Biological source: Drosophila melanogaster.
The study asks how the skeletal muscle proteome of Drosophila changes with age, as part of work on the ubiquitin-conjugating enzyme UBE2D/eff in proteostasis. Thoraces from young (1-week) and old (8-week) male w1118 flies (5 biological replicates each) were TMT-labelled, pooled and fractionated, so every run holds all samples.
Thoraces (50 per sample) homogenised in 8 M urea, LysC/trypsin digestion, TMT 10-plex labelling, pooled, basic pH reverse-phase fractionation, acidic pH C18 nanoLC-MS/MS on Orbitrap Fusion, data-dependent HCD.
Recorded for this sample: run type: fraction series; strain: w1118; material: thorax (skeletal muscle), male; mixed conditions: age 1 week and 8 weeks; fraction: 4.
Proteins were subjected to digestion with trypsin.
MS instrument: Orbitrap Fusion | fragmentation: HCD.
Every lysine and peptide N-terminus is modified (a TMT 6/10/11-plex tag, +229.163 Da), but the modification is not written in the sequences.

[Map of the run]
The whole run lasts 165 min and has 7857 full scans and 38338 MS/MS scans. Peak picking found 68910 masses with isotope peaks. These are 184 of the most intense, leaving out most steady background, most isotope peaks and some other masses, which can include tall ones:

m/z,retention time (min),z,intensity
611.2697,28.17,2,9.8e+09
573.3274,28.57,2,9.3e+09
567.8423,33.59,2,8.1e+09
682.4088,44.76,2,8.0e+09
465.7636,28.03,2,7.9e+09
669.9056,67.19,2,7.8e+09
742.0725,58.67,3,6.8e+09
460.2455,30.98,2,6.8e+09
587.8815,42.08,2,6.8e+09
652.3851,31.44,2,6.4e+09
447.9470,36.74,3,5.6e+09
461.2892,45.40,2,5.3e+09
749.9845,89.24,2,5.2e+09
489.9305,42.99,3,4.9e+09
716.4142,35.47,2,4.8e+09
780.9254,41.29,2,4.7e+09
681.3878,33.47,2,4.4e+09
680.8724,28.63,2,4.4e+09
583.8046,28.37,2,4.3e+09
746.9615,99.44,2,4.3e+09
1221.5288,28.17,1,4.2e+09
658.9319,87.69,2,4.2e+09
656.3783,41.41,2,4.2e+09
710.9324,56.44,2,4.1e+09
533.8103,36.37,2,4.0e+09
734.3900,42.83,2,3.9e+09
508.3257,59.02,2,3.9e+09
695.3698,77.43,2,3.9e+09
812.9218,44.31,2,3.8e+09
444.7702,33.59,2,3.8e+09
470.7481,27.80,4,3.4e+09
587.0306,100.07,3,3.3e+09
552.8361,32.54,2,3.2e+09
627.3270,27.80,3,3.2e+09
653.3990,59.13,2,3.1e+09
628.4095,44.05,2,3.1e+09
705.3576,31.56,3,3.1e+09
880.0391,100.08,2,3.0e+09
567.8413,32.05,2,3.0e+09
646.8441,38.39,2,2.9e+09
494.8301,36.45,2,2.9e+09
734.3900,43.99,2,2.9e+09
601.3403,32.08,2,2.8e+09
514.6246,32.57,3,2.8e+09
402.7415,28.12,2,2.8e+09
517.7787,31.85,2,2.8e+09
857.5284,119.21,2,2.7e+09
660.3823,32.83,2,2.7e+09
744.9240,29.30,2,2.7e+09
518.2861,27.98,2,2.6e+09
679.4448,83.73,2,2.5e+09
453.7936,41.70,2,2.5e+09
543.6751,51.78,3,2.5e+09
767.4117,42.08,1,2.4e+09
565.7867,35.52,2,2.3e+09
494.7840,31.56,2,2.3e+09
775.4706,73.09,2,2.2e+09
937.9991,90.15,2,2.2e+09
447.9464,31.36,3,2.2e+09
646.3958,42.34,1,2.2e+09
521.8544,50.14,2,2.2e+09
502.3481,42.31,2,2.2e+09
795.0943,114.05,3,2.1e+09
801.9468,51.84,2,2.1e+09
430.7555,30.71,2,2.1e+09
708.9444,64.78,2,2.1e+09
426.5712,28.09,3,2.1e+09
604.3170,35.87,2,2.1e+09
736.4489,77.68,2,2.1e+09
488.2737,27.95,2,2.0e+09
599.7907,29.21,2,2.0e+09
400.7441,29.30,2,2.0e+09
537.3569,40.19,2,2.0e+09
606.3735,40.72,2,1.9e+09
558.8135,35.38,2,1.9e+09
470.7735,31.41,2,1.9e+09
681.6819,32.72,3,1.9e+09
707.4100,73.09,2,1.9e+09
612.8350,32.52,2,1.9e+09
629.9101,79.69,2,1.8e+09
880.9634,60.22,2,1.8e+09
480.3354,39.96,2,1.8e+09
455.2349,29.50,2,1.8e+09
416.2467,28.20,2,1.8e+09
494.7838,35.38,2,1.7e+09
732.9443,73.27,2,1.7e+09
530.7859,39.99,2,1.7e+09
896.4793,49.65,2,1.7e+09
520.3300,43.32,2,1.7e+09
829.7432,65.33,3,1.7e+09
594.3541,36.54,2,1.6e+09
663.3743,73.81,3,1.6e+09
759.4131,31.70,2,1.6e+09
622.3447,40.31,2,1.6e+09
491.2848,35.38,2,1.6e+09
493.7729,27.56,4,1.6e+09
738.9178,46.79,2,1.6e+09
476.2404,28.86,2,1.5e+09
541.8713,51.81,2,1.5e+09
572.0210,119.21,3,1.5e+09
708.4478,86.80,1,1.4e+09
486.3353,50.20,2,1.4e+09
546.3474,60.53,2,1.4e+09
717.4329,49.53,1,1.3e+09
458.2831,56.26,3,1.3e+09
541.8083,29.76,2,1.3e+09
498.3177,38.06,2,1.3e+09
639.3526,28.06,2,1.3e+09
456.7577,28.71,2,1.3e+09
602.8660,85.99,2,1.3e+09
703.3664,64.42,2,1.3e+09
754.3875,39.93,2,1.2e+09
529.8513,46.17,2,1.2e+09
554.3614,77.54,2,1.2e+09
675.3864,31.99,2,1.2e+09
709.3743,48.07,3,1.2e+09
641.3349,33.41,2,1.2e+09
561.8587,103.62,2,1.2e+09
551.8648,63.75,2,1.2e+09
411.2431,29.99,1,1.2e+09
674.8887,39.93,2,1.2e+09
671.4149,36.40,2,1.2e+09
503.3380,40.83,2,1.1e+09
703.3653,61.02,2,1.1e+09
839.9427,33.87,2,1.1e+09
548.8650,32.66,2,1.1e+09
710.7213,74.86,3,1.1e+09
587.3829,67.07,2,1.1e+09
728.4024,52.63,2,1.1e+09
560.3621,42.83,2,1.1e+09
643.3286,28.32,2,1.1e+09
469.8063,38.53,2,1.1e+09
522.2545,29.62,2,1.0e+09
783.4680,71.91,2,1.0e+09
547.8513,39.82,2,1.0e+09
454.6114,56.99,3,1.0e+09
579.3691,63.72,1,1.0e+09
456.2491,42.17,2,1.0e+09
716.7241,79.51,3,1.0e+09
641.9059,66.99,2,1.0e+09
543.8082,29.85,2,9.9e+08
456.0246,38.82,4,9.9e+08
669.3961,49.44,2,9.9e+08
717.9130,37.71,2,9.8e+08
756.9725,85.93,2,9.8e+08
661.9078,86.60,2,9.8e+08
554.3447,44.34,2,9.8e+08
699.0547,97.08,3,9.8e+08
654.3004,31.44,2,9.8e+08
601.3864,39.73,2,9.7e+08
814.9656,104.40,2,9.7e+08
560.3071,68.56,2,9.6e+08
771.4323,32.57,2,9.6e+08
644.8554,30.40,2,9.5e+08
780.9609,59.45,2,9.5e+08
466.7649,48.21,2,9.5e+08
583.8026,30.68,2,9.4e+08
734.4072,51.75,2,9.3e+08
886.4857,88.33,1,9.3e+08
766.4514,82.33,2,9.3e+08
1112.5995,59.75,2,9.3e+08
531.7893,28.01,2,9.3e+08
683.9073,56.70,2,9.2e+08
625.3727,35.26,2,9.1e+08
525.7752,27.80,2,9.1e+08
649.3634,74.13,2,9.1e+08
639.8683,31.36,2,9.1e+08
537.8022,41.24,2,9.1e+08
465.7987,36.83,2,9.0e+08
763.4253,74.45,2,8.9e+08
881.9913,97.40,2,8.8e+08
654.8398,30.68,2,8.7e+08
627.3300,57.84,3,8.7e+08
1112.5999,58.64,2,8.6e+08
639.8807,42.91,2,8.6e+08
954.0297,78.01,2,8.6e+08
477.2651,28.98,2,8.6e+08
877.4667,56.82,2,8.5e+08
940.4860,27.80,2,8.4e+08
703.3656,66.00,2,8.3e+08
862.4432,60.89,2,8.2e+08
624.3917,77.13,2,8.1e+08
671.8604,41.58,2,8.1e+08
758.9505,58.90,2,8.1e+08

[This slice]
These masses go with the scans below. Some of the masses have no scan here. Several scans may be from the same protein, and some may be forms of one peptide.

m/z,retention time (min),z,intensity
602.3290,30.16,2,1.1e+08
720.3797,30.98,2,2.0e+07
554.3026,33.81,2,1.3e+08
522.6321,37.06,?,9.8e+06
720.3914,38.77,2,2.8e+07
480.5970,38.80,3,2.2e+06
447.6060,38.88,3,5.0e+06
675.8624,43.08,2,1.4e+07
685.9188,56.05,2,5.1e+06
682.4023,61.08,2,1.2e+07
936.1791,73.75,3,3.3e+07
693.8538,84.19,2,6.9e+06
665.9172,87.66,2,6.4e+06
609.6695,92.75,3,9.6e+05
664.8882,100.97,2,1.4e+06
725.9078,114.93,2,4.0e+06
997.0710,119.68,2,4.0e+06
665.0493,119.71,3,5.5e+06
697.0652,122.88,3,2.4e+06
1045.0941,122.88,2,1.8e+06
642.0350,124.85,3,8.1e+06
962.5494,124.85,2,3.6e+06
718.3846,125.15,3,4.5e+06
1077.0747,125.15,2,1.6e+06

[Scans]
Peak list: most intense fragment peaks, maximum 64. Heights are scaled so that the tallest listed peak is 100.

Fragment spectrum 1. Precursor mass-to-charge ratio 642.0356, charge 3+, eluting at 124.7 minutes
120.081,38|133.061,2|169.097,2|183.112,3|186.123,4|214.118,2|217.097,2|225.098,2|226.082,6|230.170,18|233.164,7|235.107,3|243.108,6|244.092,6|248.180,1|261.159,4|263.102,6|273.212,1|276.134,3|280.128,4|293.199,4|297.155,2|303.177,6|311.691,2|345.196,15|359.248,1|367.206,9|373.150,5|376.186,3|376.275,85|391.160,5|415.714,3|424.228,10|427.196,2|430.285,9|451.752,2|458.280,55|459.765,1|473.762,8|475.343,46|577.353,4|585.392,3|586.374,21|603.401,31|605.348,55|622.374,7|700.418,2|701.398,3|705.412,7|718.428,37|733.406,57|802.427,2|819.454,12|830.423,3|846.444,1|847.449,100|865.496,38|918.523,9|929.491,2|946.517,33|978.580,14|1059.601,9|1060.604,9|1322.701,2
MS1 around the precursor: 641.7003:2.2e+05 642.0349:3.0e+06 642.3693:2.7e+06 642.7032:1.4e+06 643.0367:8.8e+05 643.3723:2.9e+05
ID: DIFQNVLFDQVK
Assignment confidence: very high, 99%
Source protein: Fatty acyl-CoA reductase (Dmel\CG1441, Q7K3T3)
Fragment matches:
* 120.08 = imm(F)
* 186.12 = internal NV-CO
* 214.12 = internal NV
* 230.17 = intact tag
* 233.16 = internal IF-CO
* 235.11 = internal FD-CO
* 243.11 = internal QN
* 244.09 = internal DQ
* 261.16 = internal IF
* 263.10 = internal FD
* 276.13 = internal FQ
* 345.20 = b1
* 359.25 = y1-NH3
* 376.19 = internal LFD
* 376.28 = y1
* 391.16 = internal FDQ
* 430.29 = a2
* 458.28 = b2
* 475.34 = y2
* 577.35 = a3
* 585.39 = y3-H2O
* 586.37 = y3-NH3
* 603.40 = y3
* 605.35 = b3
* 700.42 = y4-H2O
* 701.40 = y4-NH3
* 705.41 = a4
* 718.43 = y4
* 733.41 = b4
* 819.45 = a5
* 830.42 = b5-NH3
* 847.45 = b5
* 865.50 = y5
* 918.52 = a6
* 929.49 = b6-NH3
* 946.52 = b6
* 978.58 = y6
* 1059.60 = b7
* 1060.60 = b7 iso1

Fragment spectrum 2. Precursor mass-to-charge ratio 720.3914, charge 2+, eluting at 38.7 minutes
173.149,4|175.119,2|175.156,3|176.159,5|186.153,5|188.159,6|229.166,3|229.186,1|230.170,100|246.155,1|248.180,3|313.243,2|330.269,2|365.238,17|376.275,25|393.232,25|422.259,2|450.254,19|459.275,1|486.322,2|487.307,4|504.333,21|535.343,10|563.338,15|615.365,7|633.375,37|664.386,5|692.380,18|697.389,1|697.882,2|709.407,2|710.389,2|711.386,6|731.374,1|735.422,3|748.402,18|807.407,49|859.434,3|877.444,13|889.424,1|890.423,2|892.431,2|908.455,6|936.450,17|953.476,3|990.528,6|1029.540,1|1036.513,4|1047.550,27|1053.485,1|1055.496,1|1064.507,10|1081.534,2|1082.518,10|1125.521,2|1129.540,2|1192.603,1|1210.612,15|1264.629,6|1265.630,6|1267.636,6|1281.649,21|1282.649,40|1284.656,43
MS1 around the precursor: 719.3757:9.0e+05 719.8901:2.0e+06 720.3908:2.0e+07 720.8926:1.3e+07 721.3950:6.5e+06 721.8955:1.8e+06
ID: YGLEDEQK
Assignment confidence: very high, 99%
Source protein: isoleucine--tRNA ligase (CG5414-RA, C4XVL0)
Fragment matches:
* 230.17 = intact tag
* 365.24 = a1
* 376.28 = y1
* 393.23 = b1
* 422.26 = a2
* 450.25 = b2
* 486.32 = y2-H2O
* 487.31 = y2-NH3
* 504.33 = y2
* 535.34 = a3
* 563.34 = b3
* 615.37 = y3-H2O
* 633.38 = y3
* 664.39 = a4
* 692.38 = b4
* 711.39 = prec-H2O++
* 731.37 = y4-NH3
* 748.40 = y4
* 807.41 = b5
* 859.43 = y5-H2O
* 877.44 = y5
* 908.46 = a6
* 936.45 = b6
* 990.53 = y6
* 1029.54 = y7-H2O
* 1036.51 = a7
* 1047.55 = y7
* 1064.51 = b7

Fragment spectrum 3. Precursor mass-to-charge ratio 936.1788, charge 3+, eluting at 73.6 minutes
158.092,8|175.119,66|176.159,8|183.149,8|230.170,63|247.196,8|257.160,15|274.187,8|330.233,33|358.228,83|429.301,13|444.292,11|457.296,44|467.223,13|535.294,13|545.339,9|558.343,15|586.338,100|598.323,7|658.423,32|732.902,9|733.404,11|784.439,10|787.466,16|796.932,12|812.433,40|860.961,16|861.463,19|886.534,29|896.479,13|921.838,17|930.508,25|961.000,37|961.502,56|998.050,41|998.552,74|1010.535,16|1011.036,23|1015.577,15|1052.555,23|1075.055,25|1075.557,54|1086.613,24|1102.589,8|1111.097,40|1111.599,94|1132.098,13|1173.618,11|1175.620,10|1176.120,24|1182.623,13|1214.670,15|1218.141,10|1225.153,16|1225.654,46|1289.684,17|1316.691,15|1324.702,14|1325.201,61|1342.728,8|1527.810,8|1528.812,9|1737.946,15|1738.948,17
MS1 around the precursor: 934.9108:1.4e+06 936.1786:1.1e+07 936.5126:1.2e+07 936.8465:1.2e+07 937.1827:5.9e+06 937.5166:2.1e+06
ID: QVEPETRPLGQQQAEVELTAVVR
Assignment confidence: very high, 99%
Source protein: SURF1-like protein (Surf1, Q9U4F3)
Fragment matches:
* 158.09 = y1-NH3
* 175.12 = y1
* 230.17 = intact tag
* 257.16 = y2-NH3
* 274.19 = y2
* 330.23 = a1
* 358.23 = b1
* 429.30 = a2
* 444.29 = y4
* 457.30 = b2
* 535.29 = b7++
* 545.34 = y5
* 558.34 = a3
* 586.34 = b3
* 658.42 = y6
* 732.90 = b11++
* 733.40 = b11++ iso1
* 784.44 = a5
* 787.47 = y7
* 796.93 = b12++
* 812.43 = b5
* 860.96 = b13++
* 861.46 = b13++ iso1
* 886.53 = y8
* 896.48 = b14++
* 930.51 = prec-NH3+++
* 961.00 = b15++
* 961.50 = b15++ iso1
* 998.05 = y18++
* 998.55 = y9-NH3
* 1010.54 = b16++
* 1011.04 = b16++ iso1
* 1015.58 = y9
* 1052.56 = b7-NH3
* 1075.06 = b17++
* 1075.56 = b17++ iso1
* 1086.61 = y10
* 1102.59 = y20-NH3++
* 1111.10 = y20++
* 1111.60 = y20++ iso1
* 1173.62 = b19-NH3++
* 1175.62 = y21++
* 1176.12 = y21++ iso1
* 1214.67 = y11
* 1225.15 = y22++
* 1225.65 = y22++ iso1
* 1342.73 = y12
* 1527.81 = y14
* 1528.81 = y14 iso1
* 1737.95 = y16
* 1738.95 = y16 iso1

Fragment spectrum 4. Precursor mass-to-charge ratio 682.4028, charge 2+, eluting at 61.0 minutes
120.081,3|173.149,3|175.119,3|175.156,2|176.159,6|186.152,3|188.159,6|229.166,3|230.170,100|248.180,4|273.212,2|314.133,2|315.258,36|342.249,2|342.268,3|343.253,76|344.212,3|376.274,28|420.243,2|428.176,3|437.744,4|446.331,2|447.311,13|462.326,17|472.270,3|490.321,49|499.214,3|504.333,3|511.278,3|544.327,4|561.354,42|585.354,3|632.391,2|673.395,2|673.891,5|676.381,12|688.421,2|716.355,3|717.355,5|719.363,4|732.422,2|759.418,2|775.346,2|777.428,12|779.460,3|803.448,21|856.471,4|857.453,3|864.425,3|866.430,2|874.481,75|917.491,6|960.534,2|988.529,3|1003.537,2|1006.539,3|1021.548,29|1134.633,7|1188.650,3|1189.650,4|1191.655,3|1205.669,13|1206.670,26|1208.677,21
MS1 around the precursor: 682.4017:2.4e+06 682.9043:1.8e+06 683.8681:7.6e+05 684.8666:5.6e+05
ID: LFPTDNAK
Assignment confidence: very high, 99%
Source protein: RH07106p (Dmel\CG3061, Q9VFP0)
Fragment matches:
* 120.08 = imm(F)
* 230.17 = intact tag
* 314.13 = internal PTD
* 315.26 = a1
* 343.25 = b1
* 376.27 = y1
* 428.18 = internal PTDN
* 437.74 = y6++
* 447.31 = y2
* 462.33 = a2
* 490.32 = b2
* 499.21 = internal PTDNA
* 511.28 = y7++
* 544.33 = y3-NH3
* 561.35 = y3
* 673.40 = prec-H2O++
* 673.89 = prec-NH3++
* 676.38 = y4
* 688.42 = b4
* 759.42 = y5-H2O
* 777.43 = y5
* 803.45 = b5
* 856.47 = y6-H2O
* 857.45 = y6-NH3
* 874.48 = y6
* 917.49 = b6
* 960.53 = a7
* 988.53 = b7
* 1003.54 = y7-H2O
* 1021.55 = y7

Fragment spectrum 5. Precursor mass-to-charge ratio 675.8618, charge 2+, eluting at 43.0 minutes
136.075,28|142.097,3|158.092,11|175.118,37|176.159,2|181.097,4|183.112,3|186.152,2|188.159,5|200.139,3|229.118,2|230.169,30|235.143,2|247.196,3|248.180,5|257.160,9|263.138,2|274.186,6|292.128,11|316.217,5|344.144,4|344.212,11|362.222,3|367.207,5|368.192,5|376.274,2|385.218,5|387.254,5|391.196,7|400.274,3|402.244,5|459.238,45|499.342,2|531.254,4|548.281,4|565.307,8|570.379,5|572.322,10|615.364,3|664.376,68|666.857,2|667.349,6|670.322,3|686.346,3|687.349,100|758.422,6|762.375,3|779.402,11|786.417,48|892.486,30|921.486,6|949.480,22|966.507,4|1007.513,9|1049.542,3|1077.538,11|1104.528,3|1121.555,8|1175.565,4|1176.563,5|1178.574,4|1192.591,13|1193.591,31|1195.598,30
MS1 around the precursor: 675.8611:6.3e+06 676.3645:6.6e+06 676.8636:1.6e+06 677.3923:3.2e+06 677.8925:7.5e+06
ID: NDIDVYQVR
Assignment confidence: very high, 99%
Source protein: 26S proteasome non-ATPase regulatory subunit 9 (CG9588, Q9VFS8)
Fragment matches:
* 136.08 = imm(Y)
* 158.09 = y1-NH3
* 175.12 = y1
* 229.12 = internal DI
* 230.17 = intact tag
* 235.14 = internal VY-CO
* 257.16 = y2-NH3
* 263.14 = internal VY
* 274.19 = y2
* 292.13 = internal YQ
* 316.22 = a1
* 344.14 = internal DID
* 344.21 = b1
* 385.22 = y3-NH3
* 391.20 = internal VYQ
* 402.24 = y3
* 459.24 = b2
* 548.28 = y4-NH3
* 565.31 = y4
* 572.32 = b3
* 664.38 = y5
* 666.86 = prec-H2O++
* 667.35 = prec-NH3++
* 670.32 = b4-NH3
* 687.35 = b4
* 758.42 = a5
* 762.38 = y6-NH3
* 779.40 = y6
* 786.42 = b5
* 892.49 = y7
* 921.49 = a6
* 949.48 = b6
* 1007.51 = y8
* 1049.54 = a7
* 1077.54 = b7

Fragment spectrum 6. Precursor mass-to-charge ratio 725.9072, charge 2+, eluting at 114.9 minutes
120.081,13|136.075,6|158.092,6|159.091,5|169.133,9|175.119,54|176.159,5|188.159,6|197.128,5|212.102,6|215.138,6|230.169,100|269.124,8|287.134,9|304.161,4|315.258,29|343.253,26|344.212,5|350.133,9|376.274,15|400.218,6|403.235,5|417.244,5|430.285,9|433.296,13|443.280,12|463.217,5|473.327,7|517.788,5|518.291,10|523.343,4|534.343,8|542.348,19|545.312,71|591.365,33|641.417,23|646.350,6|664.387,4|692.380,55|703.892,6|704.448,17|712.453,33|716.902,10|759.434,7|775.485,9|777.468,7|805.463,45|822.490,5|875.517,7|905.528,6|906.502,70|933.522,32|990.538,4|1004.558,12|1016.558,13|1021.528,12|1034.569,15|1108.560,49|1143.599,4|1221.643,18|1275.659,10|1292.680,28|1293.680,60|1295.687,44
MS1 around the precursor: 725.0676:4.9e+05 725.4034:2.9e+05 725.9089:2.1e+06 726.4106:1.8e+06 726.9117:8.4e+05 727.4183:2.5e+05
ID: ISDFLQTLER
Assignment confidence: very high, 99%
Source protein: Conserved oligomeric Golgi complex subunit 8 (Cog8, Q9VKH0)
Fragment matches:
* 120.08 = imm(F)
* 158.09 = y1-NH3
* 175.12 = y1
* 197.13 = internal TL-H2O
* 215.14 = internal TL
* 230.17 = intact tag
* 287.13 = y2-NH3
* 304.16 = y2
* 315.26 = a1
* 343.25 = b1
* 350.13 = internal SDF
* 400.22 = y3-NH3
* 417.24 = y3
* 430.29 = b2
* 463.22 = internal SDFL
* 518.29 = y4
* 545.31 = b3
* 646.35 = y5
* 664.39 = a4
* 692.38 = b4
* 716.90 = prec-H2O++
* 759.43 = y6
* 777.47 = a5
* 805.46 = b5
* 905.53 = a6
* 906.50 = y7
* 933.52 = b6
* 1016.56 = b7-H2O
* 1021.53 = y8
* 1034.57 = b7
* 1108.56 = y9

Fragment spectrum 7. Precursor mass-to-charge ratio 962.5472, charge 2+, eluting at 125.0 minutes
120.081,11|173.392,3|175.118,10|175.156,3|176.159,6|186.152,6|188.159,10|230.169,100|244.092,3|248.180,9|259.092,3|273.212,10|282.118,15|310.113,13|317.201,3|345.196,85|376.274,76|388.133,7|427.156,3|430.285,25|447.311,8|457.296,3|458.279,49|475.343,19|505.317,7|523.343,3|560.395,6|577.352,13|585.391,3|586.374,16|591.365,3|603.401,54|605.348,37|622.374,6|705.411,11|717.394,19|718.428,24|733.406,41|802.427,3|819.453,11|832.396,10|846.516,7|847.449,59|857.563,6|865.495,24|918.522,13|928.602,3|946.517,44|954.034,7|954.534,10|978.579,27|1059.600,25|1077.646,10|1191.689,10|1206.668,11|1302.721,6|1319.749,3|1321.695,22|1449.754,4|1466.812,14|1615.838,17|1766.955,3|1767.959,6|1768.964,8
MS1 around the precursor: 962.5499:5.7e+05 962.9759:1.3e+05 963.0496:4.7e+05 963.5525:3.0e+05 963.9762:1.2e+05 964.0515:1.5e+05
The same neutral mass as scan 1, in a different charge state and at about the same time. Recurring here: that scan's b6, b7, y1, y2, y3, y4, y5 and y6.
ID: DIFQNVLFDQVK
Assignment confidence: very high, 99%
Source protein: Fatty acyl-CoA reductase (Dmel\CG1441, Q7K3T3)
Fragment matches:
* 120.08 = imm(F)
* 230.17 = intact tag
* 244.09 = internal DQ
* 317.20 = a1
* 345.20 = b1
* 376.27 = y1
* 430.29 = a2
* 458.28 = b2
* 475.34 = y2
* 577.35 = a3
* 585.39 = y3-H2O
* 586.37 = y3-NH3
* 603.40 = y3
* 605.35 = b3
* 705.41 = a4
* 718.43 = y4
* 733.41 = b4
* 819.45 = a5
* 847.45 = b5
* 865.50 = y5
* 918.52 = a6
* 946.52 = b6
* 954.03 = prec-NH3++
* 954.53 = prec-NH3++ iso1
* 978.58 = y6
* 1059.60 = b7
* 1077.65 = y7
* 1191.69 = y8
* 1206.67 = b8
* 1302.72 = y9-NH3
* 1319.75 = y9
* 1321.70 = b9
* 1449.75 = b10
* 1466.81 = y10

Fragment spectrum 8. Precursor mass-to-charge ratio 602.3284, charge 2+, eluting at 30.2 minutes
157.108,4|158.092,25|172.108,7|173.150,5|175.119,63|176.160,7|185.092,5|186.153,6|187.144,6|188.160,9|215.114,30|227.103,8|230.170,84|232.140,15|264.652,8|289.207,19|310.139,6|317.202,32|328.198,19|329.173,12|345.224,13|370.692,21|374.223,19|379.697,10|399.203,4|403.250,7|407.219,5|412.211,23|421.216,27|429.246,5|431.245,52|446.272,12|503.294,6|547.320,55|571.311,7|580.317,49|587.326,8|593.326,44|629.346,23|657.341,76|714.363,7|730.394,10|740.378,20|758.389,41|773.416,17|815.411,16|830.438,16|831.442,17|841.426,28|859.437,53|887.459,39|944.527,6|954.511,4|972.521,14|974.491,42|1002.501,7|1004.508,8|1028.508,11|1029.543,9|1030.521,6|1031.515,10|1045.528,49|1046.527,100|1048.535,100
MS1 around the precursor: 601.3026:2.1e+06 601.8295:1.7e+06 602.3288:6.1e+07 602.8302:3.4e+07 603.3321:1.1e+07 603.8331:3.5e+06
ID: SGGPETTLGR
Assignment confidence: very high, 99%
Source protein: Glucosidase 2 subunit beta (GCS2beta, Q9VJD1)
Fragment matches:
* 157.11 = y1-H2O
* 158.09 = y1-NH3
* 175.12 = y1
* 215.11 = y2-NH3
* 227.10 = internal PE
* 230.17 = intact tag
* 232.14 = y2
* 289.21 = a1
* 317.20 = b1
* 328.20 = y3-NH3
* 345.22 = y3
* 374.22 = b2
* 403.25 = a3
* 429.25 = y4-NH3
* 431.25 = b3
* 446.27 = y4
* 547.32 = y5
* 593.33 = prec-H2O++
* 629.35 = a5
* 657.34 = b5
* 730.39 = a6
* 740.38 = b6-H2O
* 758.39 = b6
* 773.42 = y7
* 830.44 = y8
* 831.44 = a7
* 841.43 = b7-H2O
* 859.44 = b7
* 887.46 = y9
* 944.53 = a8
* 954.51 = b8-H2O
* 972.52 = b8
* 1029.54 = b9

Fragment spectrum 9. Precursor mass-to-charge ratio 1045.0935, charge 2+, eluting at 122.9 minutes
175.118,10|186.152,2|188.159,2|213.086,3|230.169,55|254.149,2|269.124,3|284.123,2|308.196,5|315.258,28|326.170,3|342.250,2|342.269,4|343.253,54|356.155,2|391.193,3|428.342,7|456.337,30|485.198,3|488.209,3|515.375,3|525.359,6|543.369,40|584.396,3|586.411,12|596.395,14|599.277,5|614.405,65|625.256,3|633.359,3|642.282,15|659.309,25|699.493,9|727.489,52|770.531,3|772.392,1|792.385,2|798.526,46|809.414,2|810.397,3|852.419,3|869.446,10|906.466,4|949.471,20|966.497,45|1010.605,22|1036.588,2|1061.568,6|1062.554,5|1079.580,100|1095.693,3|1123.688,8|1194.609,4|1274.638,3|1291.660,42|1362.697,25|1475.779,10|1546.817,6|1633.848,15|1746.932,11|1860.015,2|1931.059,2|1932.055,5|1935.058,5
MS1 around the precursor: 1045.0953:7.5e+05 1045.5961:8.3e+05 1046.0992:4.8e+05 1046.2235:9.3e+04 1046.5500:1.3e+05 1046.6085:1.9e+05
ID: IISAIAPDLPPLPGNSER
Assignment confidence: very high, 99%
Source protein: GM14138p (PP2C, Q9VR62)
Fragment matches:
* 175.12 = y1
* 213.09 = internal PD
* 230.17 = intact tag
* 269.12 = internal PGN
* 284.12 = internal APD
* 308.20 = internal LPP
* 315.26 = a1
* 326.17 = internal PDL
* 343.25 = b1
* 356.16 = internal PGNS
* 391.19 = y3
* 428.34 = a2
* 456.34 = b2
* 485.20 = internal PGNSE
* 488.21 = y4-NH3
* 515.38 = a3
* 525.36 = b3-H2O
* 543.37 = b3
* 586.41 = a4
* 596.40 = b4-H2O
* 614.41 = b4
* 633.36 = internal PDLPPL
* 642.28 = y6-NH3
* 659.31 = y6
* 699.49 = a5
* 727.49 = b5
* 770.53 = a6
* 772.39 = y7
* 798.53 = b6
* 852.42 = y8-NH3
* 869.45 = y8
* 949.47 = y9-NH3
* 966.50 = y9
* 1010.61 = b8
* 1036.59 = prec-NH3++
* 1061.57 = y10-H2O
* 1062.55 = y10-NH3
* 1079.58 = y10
* 1095.69 = a9
* 1123.69 = b9
* 1194.61 = y11
* 1274.64 = y12-NH3
* 1291.66 = y12
* 1362.70 = y13
* 1475.78 = y14
* 1546.82 = y15
* 1633.85 = y16
* 1746.93 = y17

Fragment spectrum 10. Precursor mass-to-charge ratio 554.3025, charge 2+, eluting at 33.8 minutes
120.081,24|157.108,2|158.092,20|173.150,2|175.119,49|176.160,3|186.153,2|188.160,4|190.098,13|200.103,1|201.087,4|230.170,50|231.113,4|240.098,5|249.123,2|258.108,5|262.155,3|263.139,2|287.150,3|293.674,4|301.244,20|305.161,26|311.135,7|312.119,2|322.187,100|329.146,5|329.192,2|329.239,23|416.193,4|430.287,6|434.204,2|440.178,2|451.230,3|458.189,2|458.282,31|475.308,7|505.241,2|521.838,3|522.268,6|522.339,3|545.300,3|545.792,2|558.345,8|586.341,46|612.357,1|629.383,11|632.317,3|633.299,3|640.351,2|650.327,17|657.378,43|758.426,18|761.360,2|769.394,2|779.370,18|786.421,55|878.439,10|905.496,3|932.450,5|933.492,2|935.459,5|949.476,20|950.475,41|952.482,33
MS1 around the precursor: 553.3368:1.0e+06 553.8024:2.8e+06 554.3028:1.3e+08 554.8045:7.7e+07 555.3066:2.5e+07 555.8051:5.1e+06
ID: VEQAEFR
Assignment confidence: very high, 99%
Source protein: Synapsin (Syn, Q24546)
Fragment matches:
* 120.08 = imm(F)
* 157.11 = y1-H2O
* 158.09 = y1-NH3
* 175.12 = y1
* 200.10 = internal QA
* 201.09 = internal AE
* 230.17 = intact tag
* 240.10 = internal EQ-H2O
* 258.11 = internal EQ
* 301.24 = a1
* 305.16 = y2-NH3
* 311.14 = internal EQA-H2O
* 322.19 = y2
* 329.15 = internal EQA
* 329.24 = b1
* 430.29 = a2
* 434.20 = y3-NH3
* 451.23 = y3
* 458.19 = internal EQAE
* 458.28 = b2
* 505.24 = y4-NH3
* 522.27 = y4
* 545.30 = prec-H2O++
* 545.79 = prec-NH3++
* 558.35 = a3
* 586.34 = b3
* 629.38 = a4
* 632.32 = y5-H2O
* 633.30 = y5-NH3
* 640.35 = b4-NH3
* 650.33 = y5
* 657.38 = b4
* 758.43 = a5
* 761.36 = y6-H2O
* 769.39 = b5-NH3
* 779.37 = y6
* 786.42 = b5
* 905.50 = a6
* 933.49 = b6

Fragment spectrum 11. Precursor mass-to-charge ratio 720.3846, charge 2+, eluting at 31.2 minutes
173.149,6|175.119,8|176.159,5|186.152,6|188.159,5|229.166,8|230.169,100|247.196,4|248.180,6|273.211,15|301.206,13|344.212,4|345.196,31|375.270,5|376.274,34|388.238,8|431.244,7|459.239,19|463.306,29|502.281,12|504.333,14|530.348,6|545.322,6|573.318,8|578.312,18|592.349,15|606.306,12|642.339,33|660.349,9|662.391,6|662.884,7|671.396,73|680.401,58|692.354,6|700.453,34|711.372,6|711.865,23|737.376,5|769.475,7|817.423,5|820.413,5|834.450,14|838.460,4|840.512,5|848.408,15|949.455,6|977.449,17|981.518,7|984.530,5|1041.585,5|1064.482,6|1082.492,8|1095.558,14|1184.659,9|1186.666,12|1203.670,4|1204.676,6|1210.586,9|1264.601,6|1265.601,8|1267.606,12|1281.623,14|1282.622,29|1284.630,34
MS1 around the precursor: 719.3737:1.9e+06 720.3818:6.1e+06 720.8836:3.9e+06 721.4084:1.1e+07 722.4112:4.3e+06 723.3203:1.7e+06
ID: DNFNQESK
Assignment confidence: high, 90%
Source protein: Neprilysin-1 (Nep1, Q9W436)
Fragment matches:
* 230.17 = intact tag
* 345.20 = b1
* 376.27 = y1
* 431.24 = a2
* 459.24 = b2
* 463.31 = y2
* 578.31 = a3
* 592.35 = y3
* 606.31 = b3
* 711.37 = prec-H2O++
* 711.87 = prec-NH3++
* 817.42 = y5-NH3
* 820.41 = a5
* 834.45 = y5
* 848.41 = b5
* 949.46 = a6
* 977.45 = b6
* 981.52 = y6
* 1064.48 = b7
* 1095.56 = y7

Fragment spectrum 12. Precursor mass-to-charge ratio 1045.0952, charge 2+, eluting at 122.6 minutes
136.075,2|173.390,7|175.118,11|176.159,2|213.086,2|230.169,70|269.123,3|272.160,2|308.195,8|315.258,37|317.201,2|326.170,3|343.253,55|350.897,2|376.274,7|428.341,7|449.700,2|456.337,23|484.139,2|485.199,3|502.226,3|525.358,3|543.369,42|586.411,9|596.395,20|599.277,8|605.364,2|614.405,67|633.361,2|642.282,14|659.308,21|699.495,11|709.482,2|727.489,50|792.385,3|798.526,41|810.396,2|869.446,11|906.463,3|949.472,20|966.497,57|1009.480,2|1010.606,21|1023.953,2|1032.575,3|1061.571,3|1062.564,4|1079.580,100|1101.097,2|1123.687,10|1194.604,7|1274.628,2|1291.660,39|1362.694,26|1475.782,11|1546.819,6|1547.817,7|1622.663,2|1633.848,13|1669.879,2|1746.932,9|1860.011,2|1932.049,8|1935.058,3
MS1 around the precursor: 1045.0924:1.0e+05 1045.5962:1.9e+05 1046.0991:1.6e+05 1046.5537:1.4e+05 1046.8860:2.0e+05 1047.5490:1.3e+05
Same precursor as scan 9 and at about the same time. Shared peaks include that scan's y10, y11, y12, y13, y14, y15, y16 and y17.
ID: IISAIAPDLPPLPGNSER
Assignment confidence: very high, 99%
Source protein: GM14138p (PP2C, Q9VR62)
Fragment matches:
* 175.12 = y1
* 213.09 = internal PD
* 230.17 = intact tag
* 269.12 = internal PGN
* 272.16 = internal ISA
* 308.20 = internal LPP
* 315.26 = a1
* 326.17 = internal PDL
* 343.25 = b1
* 428.34 = a2
* 456.34 = b2
* 485.20 = internal PGNSE
* 525.36 = b3-H2O
* 543.37 = b3
* 586.41 = a4
* 596.40 = b4-H2O
* 614.41 = b4
* 633.36 = internal PDLPPL
* 642.28 = y6-NH3
* 659.31 = y6
* 699.50 = a5
* 709.48 = b5-H2O
* 727.49 = b5
* 798.53 = b6
* 869.45 = y8
* 949.47 = y9-NH3
* 966.50 = y9
* 1010.61 = b8
* 1061.57 = y10-H2O
* 1079.58 = y10
* 1123.69 = b9
* 1194.60 = y11
* 1274.63 = y12-NH3
* 1291.66 = y12
* 1362.69 = y13
* 1475.78 = y14
* 1546.82 = y15
* 1547.82 = y15 iso1
* 1633.85 = y16
* 1746.93 = y17

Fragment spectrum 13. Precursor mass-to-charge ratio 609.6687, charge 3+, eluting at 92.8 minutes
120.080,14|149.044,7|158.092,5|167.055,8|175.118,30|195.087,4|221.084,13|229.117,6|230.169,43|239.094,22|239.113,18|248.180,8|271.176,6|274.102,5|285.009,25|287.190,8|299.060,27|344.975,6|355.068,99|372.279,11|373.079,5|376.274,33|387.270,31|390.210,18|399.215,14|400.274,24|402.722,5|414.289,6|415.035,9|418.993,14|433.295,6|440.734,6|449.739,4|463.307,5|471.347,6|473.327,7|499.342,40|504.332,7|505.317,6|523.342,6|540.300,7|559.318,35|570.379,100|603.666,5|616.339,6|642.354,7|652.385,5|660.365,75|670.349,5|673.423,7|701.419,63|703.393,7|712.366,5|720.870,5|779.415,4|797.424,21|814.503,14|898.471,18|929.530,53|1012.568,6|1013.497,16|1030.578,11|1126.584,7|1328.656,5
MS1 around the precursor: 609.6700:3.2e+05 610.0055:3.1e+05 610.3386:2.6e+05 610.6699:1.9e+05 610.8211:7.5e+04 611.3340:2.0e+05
ID: GLVAMLDTHTGDVLR
Assignment confidence: very high, 99%
Source protein: Vacuolar protein sorting-associated protein 8 homolog (Vps8, Q9VRX2)
Fragment matches:
* 158.09 = y1-NH3
* 175.12 = y1
* 229.12 = internal LD
* 230.17 = intact tag
* 239.11 = internal TH
* 271.18 = y2-NH3
* 274.10 = internal TGD
* 287.19 = b1
* 372.28 = a2
* 387.27 = y3
* 390.21 = y7-H2O++
* 399.22 = y7++
* 400.27 = b2
* 440.73 = y8-H2O++
* 449.74 = y8++
* 471.35 = a3
* 499.34 = b3
* 559.32 = y5
* 570.38 = b4
* 603.67 = prec-H2O+++
* 642.35 = y6-H2O
* 660.37 = y6
* 673.42 = a5
* 701.42 = b5
* 720.87 = b12++
* 779.42 = y7-H2O
* 797.42 = y7
* 814.50 = b6
* 898.47 = y8
* 929.53 = b7
* 1012.57 = b8-H2O
* 1013.50 = y9
* 1030.58 = b8
* 1126.58 = y10
* 1328.66 = y12

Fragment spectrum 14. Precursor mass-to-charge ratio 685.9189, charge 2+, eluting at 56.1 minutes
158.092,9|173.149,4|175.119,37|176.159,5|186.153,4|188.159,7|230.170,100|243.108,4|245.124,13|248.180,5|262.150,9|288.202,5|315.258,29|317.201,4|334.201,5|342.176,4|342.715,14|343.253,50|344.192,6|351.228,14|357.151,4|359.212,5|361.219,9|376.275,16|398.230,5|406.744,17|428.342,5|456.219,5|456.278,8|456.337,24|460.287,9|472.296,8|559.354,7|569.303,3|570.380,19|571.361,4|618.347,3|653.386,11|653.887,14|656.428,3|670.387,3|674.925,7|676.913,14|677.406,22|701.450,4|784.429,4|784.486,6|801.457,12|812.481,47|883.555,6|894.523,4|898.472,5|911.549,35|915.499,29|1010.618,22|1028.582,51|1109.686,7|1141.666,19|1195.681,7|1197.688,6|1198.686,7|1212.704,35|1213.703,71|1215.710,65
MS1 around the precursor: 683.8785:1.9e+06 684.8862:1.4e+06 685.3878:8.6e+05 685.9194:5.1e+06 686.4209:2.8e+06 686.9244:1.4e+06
ID: LLNNQVVVSR
Assignment confidence: very high, 99%
Source protein: RH70879p (CG30172, Q8IGB3)
Fragment matches:
* 158.09 = y1-NH3
* 175.12 = y1
* 230.17 = intact tag
* 243.11 = internal NQ
* 245.12 = y2-NH3
* 262.15 = y2
* 315.26 = a1
* 342.18 = internal LNN
* 343.25 = b1
* 344.19 = y3-NH3
* 357.15 = internal NNQ
* 361.22 = y3
* 428.34 = a2
* 456.22 = internal NNQV
* 456.34 = b2
* 460.29 = y4
* 559.35 = y5
* 570.38 = b3
* 670.39 = y6-NH3
* 676.91 = prec-H2O++
* 677.41 = prec-NH3++
* 784.43 = y7-NH3
* 784.49 = a5
* 801.46 = y7
* 812.48 = b5
* 883.56 = a6
* 894.52 = b6-NH3
* 898.47 = y8-NH3
* 911.55 = b6
* 915.50 = y8
* 1010.62 = b7
* 1028.58 = y9
* 1109.69 = b8

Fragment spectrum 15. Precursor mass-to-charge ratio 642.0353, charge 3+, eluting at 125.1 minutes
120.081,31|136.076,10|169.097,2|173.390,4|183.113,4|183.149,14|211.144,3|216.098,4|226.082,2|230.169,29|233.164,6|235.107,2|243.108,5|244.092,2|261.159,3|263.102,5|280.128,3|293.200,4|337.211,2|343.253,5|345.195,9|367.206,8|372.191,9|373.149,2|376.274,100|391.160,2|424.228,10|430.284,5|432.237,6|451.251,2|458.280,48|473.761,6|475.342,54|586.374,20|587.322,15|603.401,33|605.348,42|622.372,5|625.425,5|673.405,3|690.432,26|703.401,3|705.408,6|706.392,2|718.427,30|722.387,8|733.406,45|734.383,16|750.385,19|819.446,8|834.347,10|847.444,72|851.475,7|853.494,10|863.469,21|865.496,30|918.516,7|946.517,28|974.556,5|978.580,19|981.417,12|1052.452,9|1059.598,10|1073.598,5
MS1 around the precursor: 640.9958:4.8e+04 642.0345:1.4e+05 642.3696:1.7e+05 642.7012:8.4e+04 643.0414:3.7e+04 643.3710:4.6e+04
The same precursor as scan 1 and at about the same time. Recurring here: scan 1's b6, b7, y1, y2, y3, y4, y5 and y6.
ID: DIFQNVLFDQVK
Assignment confidence: very high, 99%
Source protein: Fatty acyl-CoA reductase (Dmel\CG1441, Q7K3T3)
Fragment matches:
* 120.08 = imm(F)
* 216.10 = internal DQ-CO
* 230.17 = intact tag
* 233.16 = internal IF-CO
* 235.11 = internal FD-CO
* 243.11 = internal QN
* 244.09 = internal DQ
* 261.16 = internal IF
* 263.10 = internal FD
* 345.20 = b1
* 376.27 = y1
* 391.16 = internal FDQ
* 430.28 = a2
* 458.28 = b2
* 475.34 = y2
* 586.37 = y3-NH3
* 603.40 = y3
* 605.35 = b3
* 705.41 = a4
* 718.43 = y4
* 733.41 = b4
* 847.44 = b5
* 865.50 = y5
* 918.52 = a6
* 946.52 = b6
* 978.58 = y6
* 1059.60 = b7

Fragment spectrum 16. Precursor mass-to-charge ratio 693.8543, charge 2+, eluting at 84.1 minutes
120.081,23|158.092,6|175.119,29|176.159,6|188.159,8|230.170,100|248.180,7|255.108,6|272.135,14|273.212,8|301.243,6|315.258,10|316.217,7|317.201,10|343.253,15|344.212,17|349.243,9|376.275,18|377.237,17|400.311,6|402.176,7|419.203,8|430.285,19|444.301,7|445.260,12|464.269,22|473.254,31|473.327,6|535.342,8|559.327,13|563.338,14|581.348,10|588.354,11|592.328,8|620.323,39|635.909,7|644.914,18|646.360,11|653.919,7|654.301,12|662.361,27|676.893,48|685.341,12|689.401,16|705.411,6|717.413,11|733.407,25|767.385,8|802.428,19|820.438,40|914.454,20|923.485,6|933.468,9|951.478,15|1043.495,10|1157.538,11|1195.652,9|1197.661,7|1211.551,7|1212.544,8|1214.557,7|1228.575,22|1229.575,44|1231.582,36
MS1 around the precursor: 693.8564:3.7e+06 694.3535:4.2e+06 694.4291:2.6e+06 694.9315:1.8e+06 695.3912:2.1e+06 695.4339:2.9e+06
ID: NEFISMFNR
Assignment confidence: very high, 99%
Source protein: Lipase 4, isoform C (Lip4, M9PCU5)
Fragment matches:
* 120.08 = imm(F)
* 158.09 = y1-NH3
* 175.12 = y1
* 230.17 = intact tag
* 272.14 = y2-NH3
* 316.22 = a1
* 344.21 = b1
* 419.20 = y3-NH3
* 445.26 = a2
* 473.25 = b2
* 592.33 = a3
* 620.32 = b3
* 654.30 = y5
* 685.34 = prec-NH3++
* 705.41 = a4
* 733.41 = b4
* 767.39 = y6
* 802.43 = b5-H2O
* 820.44 = b5
* 914.45 = y7
* 923.49 = a6
* 933.47 = b6-H2O
* 951.48 = b6
* 1043.50 = y8

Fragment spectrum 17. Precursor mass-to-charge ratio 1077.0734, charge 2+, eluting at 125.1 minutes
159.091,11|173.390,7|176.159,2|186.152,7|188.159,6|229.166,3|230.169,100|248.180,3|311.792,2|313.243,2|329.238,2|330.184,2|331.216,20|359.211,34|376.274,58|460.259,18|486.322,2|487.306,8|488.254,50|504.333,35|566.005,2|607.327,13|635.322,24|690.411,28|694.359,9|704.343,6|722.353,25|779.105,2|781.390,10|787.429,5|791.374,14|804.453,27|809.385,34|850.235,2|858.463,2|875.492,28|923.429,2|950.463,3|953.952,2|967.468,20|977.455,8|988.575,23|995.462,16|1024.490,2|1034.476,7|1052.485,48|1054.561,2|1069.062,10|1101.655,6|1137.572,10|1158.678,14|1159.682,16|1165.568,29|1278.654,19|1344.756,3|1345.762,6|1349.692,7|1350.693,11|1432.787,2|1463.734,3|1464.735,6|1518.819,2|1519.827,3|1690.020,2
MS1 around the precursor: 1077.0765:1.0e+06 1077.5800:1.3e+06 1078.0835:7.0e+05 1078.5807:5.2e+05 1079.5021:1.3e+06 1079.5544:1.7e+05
ID: EEFSSWGILANWQK
Assignment confidence: very high, 99%
Source protein: isoleucine--tRNA ligase (CG5414-RA, C4XVL0)
Fragment matches:
* 159.09 = imm(W)
* 230.17 = intact tag
* 331.22 = a1
* 359.21 = b1
* 376.27 = y1
* 460.26 = a2
* 486.32 = y2-H2O
* 487.31 = y2-NH3
* 488.25 = b2
* 504.33 = y2
* 607.33 = a3
* 635.32 = b3
* 690.41 = y3
* 694.36 = a4
* 704.34 = b4-H2O
* 722.35 = b4
* 781.39 = a5
* 787.43 = y4-NH3
* 791.37 = b5-H2O
* 804.45 = y4
* 809.39 = b5
* 858.46 = y5-NH3
* 875.49 = y5
* 967.47 = a6
* 977.46 = b6-H2O
* 988.58 = y6
* 995.46 = b6
* 1024.49 = a7
* 1034.48 = b7-H2O
* 1052.49 = b7
* 1101.66 = y7
* 1137.57 = a8
* 1158.68 = y8
* 1159.68 = y8 iso1
* 1165.57 = b8
* 1278.65 = b9
* 1344.76 = y9
* 1349.69 = b10
* 1350.69 = b10 iso1
* 1463.73 = b11
* 1518.82 = y11
* 1519.83 = y11 iso1

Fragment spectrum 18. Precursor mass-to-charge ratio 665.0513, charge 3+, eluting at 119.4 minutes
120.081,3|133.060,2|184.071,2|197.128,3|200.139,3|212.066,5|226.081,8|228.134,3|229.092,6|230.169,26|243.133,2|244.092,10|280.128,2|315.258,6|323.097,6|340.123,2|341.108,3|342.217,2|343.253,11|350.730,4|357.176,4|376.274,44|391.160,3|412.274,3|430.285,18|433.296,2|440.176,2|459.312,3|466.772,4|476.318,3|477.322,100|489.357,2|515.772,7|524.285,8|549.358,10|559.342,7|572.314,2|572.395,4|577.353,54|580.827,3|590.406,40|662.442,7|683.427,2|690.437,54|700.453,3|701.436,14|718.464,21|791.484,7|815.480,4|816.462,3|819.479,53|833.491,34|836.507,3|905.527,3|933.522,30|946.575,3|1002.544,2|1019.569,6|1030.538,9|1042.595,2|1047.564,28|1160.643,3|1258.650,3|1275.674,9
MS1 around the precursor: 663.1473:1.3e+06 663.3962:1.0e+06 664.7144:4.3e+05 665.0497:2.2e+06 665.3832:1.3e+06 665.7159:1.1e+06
ID: ISFLENNLDQLTK
Assignment confidence: very high, 99%
Source protein: Kinesin heavy chain (Khc, P17210)
Fragment matches:
* 120.08 = imm(F)
* 200.14 = internal NL-CO
* 226.08 = internal EN-H2O
* 228.13 = internal NL
* 229.09 = internal NN
* 230.17 = intact tag
* 243.13 = internal LE
* 244.09 = internal EN
* 315.26 = a1
* 343.25 = b1
* 350.73 = y4-H2O++
* 357.18 = internal LEN
* 376.27 = y1
* 412.27 = b2-H2O
* 430.29 = b2
* 459.31 = y2-H2O
* 477.32 = y2
* 549.36 = a3
* 559.34 = b3-H2O
* 572.40 = y3-H2O
* 577.35 = b3
* 590.41 = y3
* 662.44 = a4
* 690.44 = b4
* 700.45 = y4-H2O
* 701.44 = y4-NH3
* 718.46 = y4
* 791.48 = a5
* 815.48 = y5-H2O
* 816.46 = y5-NH3
* 819.48 = b5
* 833.49 = y5
* 905.53 = a6
* 933.52 = b6
* 946.58 = y6
* 1019.57 = a7
* 1030.54 = b7-NH3
* 1047.56 = b7
* 1160.64 = b8
* 1258.65 = b9-NH3
* 1275.67 = b9

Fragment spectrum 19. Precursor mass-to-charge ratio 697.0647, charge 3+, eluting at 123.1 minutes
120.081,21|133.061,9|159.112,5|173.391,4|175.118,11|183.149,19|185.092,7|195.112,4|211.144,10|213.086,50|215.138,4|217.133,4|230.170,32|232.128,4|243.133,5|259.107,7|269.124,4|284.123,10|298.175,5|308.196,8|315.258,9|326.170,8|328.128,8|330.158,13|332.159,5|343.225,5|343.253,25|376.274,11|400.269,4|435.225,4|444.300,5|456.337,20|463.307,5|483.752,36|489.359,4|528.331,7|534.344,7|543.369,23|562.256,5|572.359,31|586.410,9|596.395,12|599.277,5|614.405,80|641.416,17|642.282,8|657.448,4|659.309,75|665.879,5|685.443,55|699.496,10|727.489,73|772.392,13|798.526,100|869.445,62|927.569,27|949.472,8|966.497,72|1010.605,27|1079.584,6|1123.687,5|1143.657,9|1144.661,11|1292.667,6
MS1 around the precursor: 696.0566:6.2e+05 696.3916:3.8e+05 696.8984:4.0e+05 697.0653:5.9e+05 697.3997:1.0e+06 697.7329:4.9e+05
The same neutral mass as scan 9, in a different charge state and at about the same time. The peaks in common include scan 9's b8, b9, y1, y6, y7, y8, y9 and y10.
ID: IISAIAPDLPPLPGNSER
Assignment confidence: very high, 99%
Source protein: GM14138p (PP2C, Q9VR62)
Fragment matches:
* 175.12 = y1
* 183.15 = internal LP-CO
* 185.09 = internal PD-CO
* 195.11 = internal PP
* 211.14 = internal LP
* 213.09 = internal PD
* 230.17 = intact tag
* 269.12 = internal PGN
* 284.12 = internal APD
* 308.20 = internal LPP
* 315.26 = a1
* 326.17 = internal PDL
* 330.16 = y6++
* 343.25 = b1
* 435.23 = y8++
* 456.34 = b2
* 483.75 = y9++
* 543.37 = b3
* 562.26 = y5
* 586.41 = a4
* 596.40 = b4-H2O
* 614.41 = b4
* 642.28 = y6-NH3
* 659.31 = y6
* 699.50 = a5
* 727.49 = b5
* 772.39 = y7
* 798.53 = b6
* 869.45 = y8
* 949.47 = y9-NH3
* 966.50 = y9
* 1010.61 = b8
* 1079.58 = y10
* 1123.69 = b9

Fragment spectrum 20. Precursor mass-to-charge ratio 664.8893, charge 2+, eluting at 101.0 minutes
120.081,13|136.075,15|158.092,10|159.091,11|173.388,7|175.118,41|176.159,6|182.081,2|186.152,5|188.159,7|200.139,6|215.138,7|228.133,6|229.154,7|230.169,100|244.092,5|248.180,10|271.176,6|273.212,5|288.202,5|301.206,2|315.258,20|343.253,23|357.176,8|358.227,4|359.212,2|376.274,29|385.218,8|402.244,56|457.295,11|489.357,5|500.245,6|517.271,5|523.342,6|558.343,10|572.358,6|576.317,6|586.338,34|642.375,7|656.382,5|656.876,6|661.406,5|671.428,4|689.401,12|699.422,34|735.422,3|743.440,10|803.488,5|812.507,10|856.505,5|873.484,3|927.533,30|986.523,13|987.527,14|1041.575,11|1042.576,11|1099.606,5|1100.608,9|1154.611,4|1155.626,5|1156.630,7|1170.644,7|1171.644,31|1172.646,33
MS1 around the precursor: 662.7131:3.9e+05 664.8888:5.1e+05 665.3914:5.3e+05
ID: INELLDNLR
Assignment confidence: very high, 99%
Source protein: Vacuolar protein sorting-associated protein 8 homolog (Vps8, Q9VRX2)
Fragment matches:
* 158.09 = y1-NH3
* 175.12 = y1
* 200.14 = internal NL-CO
* 228.13 = internal NL
* 230.17 = intact tag
* 244.09 = internal NE
* 271.18 = y2-NH3
* 288.20 = y2
* 315.26 = a1
* 343.25 = b1
* 357.18 = internal NEL
* 385.22 = y3-NH3
* 402.24 = y3
* 457.30 = b2
* 500.25 = y4-NH3
* 517.27 = y4
* 558.34 = a3
* 586.34 = b3
* 656.38 = prec-NH3++
* 671.43 = a4
* 699.42 = b4
* 743.44 = y6
* 812.51 = b5
* 927.53 = b6
* 986.52 = y8
* 987.53 = y8 iso1
* 1041.58 = b7
* 1042.58 = b7 iso1

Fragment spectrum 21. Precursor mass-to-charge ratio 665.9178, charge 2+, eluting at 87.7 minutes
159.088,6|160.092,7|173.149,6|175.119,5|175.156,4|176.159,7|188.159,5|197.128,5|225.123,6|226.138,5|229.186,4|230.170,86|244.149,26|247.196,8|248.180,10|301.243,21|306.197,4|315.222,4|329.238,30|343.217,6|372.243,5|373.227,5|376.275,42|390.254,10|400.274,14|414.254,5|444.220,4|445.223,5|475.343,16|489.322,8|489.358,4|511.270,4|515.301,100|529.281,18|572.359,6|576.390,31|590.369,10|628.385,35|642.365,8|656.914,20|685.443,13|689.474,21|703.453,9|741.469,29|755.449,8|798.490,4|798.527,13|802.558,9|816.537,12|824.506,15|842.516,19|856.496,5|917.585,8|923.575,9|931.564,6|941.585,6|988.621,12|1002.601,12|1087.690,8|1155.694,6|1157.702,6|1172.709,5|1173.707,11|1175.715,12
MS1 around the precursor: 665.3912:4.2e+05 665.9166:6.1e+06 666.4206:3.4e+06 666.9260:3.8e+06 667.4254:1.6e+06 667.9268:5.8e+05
ID: IGDIVDIK
Assignment confidence: very low, 30%
Could also be: LGDLVDLK (very low, 30%); none of these (low, 40%)
Source protein: RE14068p (Grip, Q8SY14), if the peptide is right
Fragment matches (top candidate):
* 230.17 = intact tag
* 376.28 = y1
* 400.27 = b2
* 489.36 = y2
* 515.30 = b3
* 628.39 = b4
* 656.91 = prec-H2O++
* 685.44 = y4-H2O
* 703.45 = y4
* 798.53 = y5-H2O
* 816.54 = y5
* 931.56 = y6

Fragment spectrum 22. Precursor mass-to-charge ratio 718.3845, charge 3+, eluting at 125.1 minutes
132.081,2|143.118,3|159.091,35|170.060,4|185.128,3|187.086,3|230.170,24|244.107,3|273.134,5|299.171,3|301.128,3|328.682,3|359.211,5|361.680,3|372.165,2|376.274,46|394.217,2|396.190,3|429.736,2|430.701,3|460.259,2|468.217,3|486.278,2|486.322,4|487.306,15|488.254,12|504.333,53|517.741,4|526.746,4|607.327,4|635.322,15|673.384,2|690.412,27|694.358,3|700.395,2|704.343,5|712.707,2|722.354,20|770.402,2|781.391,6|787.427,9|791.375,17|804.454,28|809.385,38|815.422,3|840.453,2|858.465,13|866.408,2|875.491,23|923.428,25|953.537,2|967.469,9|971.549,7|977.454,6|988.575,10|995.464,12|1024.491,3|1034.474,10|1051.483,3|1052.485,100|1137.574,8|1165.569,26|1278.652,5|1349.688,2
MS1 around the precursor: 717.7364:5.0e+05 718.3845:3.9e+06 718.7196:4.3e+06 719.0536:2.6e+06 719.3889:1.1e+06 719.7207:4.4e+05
The same neutral mass as scan 17, in a different charge state and at about the same time. Recurring here: scan 17's b9, b10, y1, y2, y3, y4, y5 and y6.
ID: EEFSSWGILANWQK
Assignment confidence: very high, 99%
Source protein: isoleucine--tRNA ligase (CG5414-RA, C4XVL0)
Fragment matches:
* 159.09 = imm(W)
* 185.13 = internal LA
* 230.17 = intact tag
* 244.11 = internal WG
* 273.13 = internal NW-CO
* 299.17 = internal LAN
* 301.13 = internal NW
* 359.21 = b1
* 372.17 = internal ANW
* 376.27 = y1
* 394.22 = y4-NH3++
* 429.74 = y5-NH3++
* 460.26 = a2
* 486.28 = y6-NH3++
* 486.32 = y2-H2O
* 487.31 = y2-NH3
* 488.25 = b2
* 504.33 = y2
* 607.33 = a3
* 635.32 = b3
* 673.38 = y3-NH3
* 690.41 = y3
* 694.36 = a4
* 704.34 = b4-H2O
* 712.71 = prec-NH3+++
* 722.35 = b4
* 781.39 = a5
* 787.43 = y4-NH3
* 791.38 = b5-H2O
* 804.45 = y4
* 809.39 = b5
* 858.47 = y5-NH3
* 875.49 = y5
* 967.47 = a6
* 971.55 = y6-NH3
* 977.45 = b6-H2O
* 988.58 = y6
* 995.46 = b6
* 1024.49 = a7
* 1034.47 = b7-H2O
* 1052.49 = b7
* 1137.57 = a8
* 1165.57 = b8
* 1278.65 = b9
* 1349.69 = b10

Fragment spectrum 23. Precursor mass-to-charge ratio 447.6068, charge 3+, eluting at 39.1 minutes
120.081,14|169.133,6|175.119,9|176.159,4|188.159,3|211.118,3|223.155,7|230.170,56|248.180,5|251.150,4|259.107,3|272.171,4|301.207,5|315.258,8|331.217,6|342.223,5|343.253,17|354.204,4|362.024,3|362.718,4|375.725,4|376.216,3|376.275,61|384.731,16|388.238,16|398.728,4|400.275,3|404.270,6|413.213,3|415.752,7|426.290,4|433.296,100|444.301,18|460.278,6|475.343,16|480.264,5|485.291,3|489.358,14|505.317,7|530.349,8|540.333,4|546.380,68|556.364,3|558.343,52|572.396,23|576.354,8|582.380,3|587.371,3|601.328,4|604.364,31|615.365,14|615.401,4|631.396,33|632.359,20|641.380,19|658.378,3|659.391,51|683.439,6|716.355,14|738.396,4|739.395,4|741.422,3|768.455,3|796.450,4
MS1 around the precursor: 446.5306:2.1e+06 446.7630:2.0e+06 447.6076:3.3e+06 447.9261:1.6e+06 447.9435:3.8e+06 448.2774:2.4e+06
ID: TGPFHPVK
Assignment confidence: high, 90%
Source protein: Protein Notchless (Nle, Q9VPR4)
Fragment matches:
* 120.08 = imm(F)
* 230.17 = intact tag
* 331.22 = b1
* 376.28 = y1
* 388.24 = b2
* 475.34 = y2
* 485.29 = b3
* 572.40 = y3
* 604.36 = a4
* 632.36 = b4
Further peaks fit a co-eluting peptide: LTNTHLGK (3+), giving y2 433.30, b2 444.30, y3 546.38, b3 558.34, b4 659.39, y4 683.44, b5 796.45

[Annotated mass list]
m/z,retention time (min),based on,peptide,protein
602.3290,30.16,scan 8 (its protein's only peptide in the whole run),SGGPETTLGR,GCS2beta (rests on one peptide)
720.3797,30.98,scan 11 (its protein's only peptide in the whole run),DNFNQESK,Nep1 (rests on one peptide)
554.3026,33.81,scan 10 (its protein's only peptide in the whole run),VEQAEFR,Syn (rests on one peptide)
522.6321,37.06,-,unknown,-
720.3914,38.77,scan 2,YGLEDEQK,isoleucine--tRNA ligase (C4XVL0)
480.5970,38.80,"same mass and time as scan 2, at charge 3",YGLEDEQK,isoleucine--tRNA ligase (C4XVL0)
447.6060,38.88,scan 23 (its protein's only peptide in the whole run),TGPFHPVK,Nle (rests on one peptide)
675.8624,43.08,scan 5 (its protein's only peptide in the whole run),NDIDVYQVR,CG9588 (rests on one peptide)
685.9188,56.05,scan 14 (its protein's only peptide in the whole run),LLNNQVVVSR,RH70879p (Q8IGB3) (rests on one peptide)
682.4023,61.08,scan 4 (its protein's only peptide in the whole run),LFPTDNAK,RH07106p (Q9VFP0) (rests on one peptide)
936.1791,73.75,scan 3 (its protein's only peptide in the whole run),QVEPETRPLGQQQAEVELTAVVR,Surf1 (rests on one peptide)
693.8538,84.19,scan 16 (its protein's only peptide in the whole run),NEFISMFNR,Lip4 (rests on one peptide)
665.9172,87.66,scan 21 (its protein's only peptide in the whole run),IGDIVDIK (only a guess),"Grip, if the peptide is right (rests on one peptide)"
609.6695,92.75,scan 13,GLVAMLDTHTGDVLR,Vps8
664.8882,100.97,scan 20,INELLDNLR,Vps8
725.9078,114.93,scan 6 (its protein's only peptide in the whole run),ISDFLQTLER,Cog8 (rests on one peptide)
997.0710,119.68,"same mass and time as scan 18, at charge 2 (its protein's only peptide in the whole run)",ISFLENNLDQLTK,Khc (rests on one peptide)
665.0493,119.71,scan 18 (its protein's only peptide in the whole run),ISFLENNLDQLTK,Khc (rests on one peptide)
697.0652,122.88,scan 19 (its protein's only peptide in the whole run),IISAIAPDLPPLPGNSER,PP2C (rests on one peptide)
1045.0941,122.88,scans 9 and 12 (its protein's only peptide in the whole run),IISAIAPDLPPLPGNSER,PP2C (rests on one peptide)
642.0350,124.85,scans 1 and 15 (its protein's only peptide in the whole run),DIFQNVLFDQVK,Fatty acyl-CoA reductase (Q7K3T3) (rests on one peptide)
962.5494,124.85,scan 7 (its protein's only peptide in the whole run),DIFQNVLFDQVK,Fatty acyl-CoA reductase (Q7K3T3) (rests on one peptide)
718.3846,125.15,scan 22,EEFSSWGILANWQK,isoleucine--tRNA ligase (C4XVL0)
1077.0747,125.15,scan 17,EEFSSWGILANWQK,isoleucine--tRNA ligase (C4XVL0)

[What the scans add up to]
- Scans 2, 17 and 22: 2 peptides of isoleucine--tRNA ligase (CG5414-RA, C4XVL0). These scans cover residues 166-179 and 926-933 of its 946 residues.
- Scans 13 and 20: 2 peptides of Vacuolar protein sorting-associated protein 8 homolog (Vps8, Q9VRX2). These scans cover residues 182-196 and 914-922 of its 1229 residues.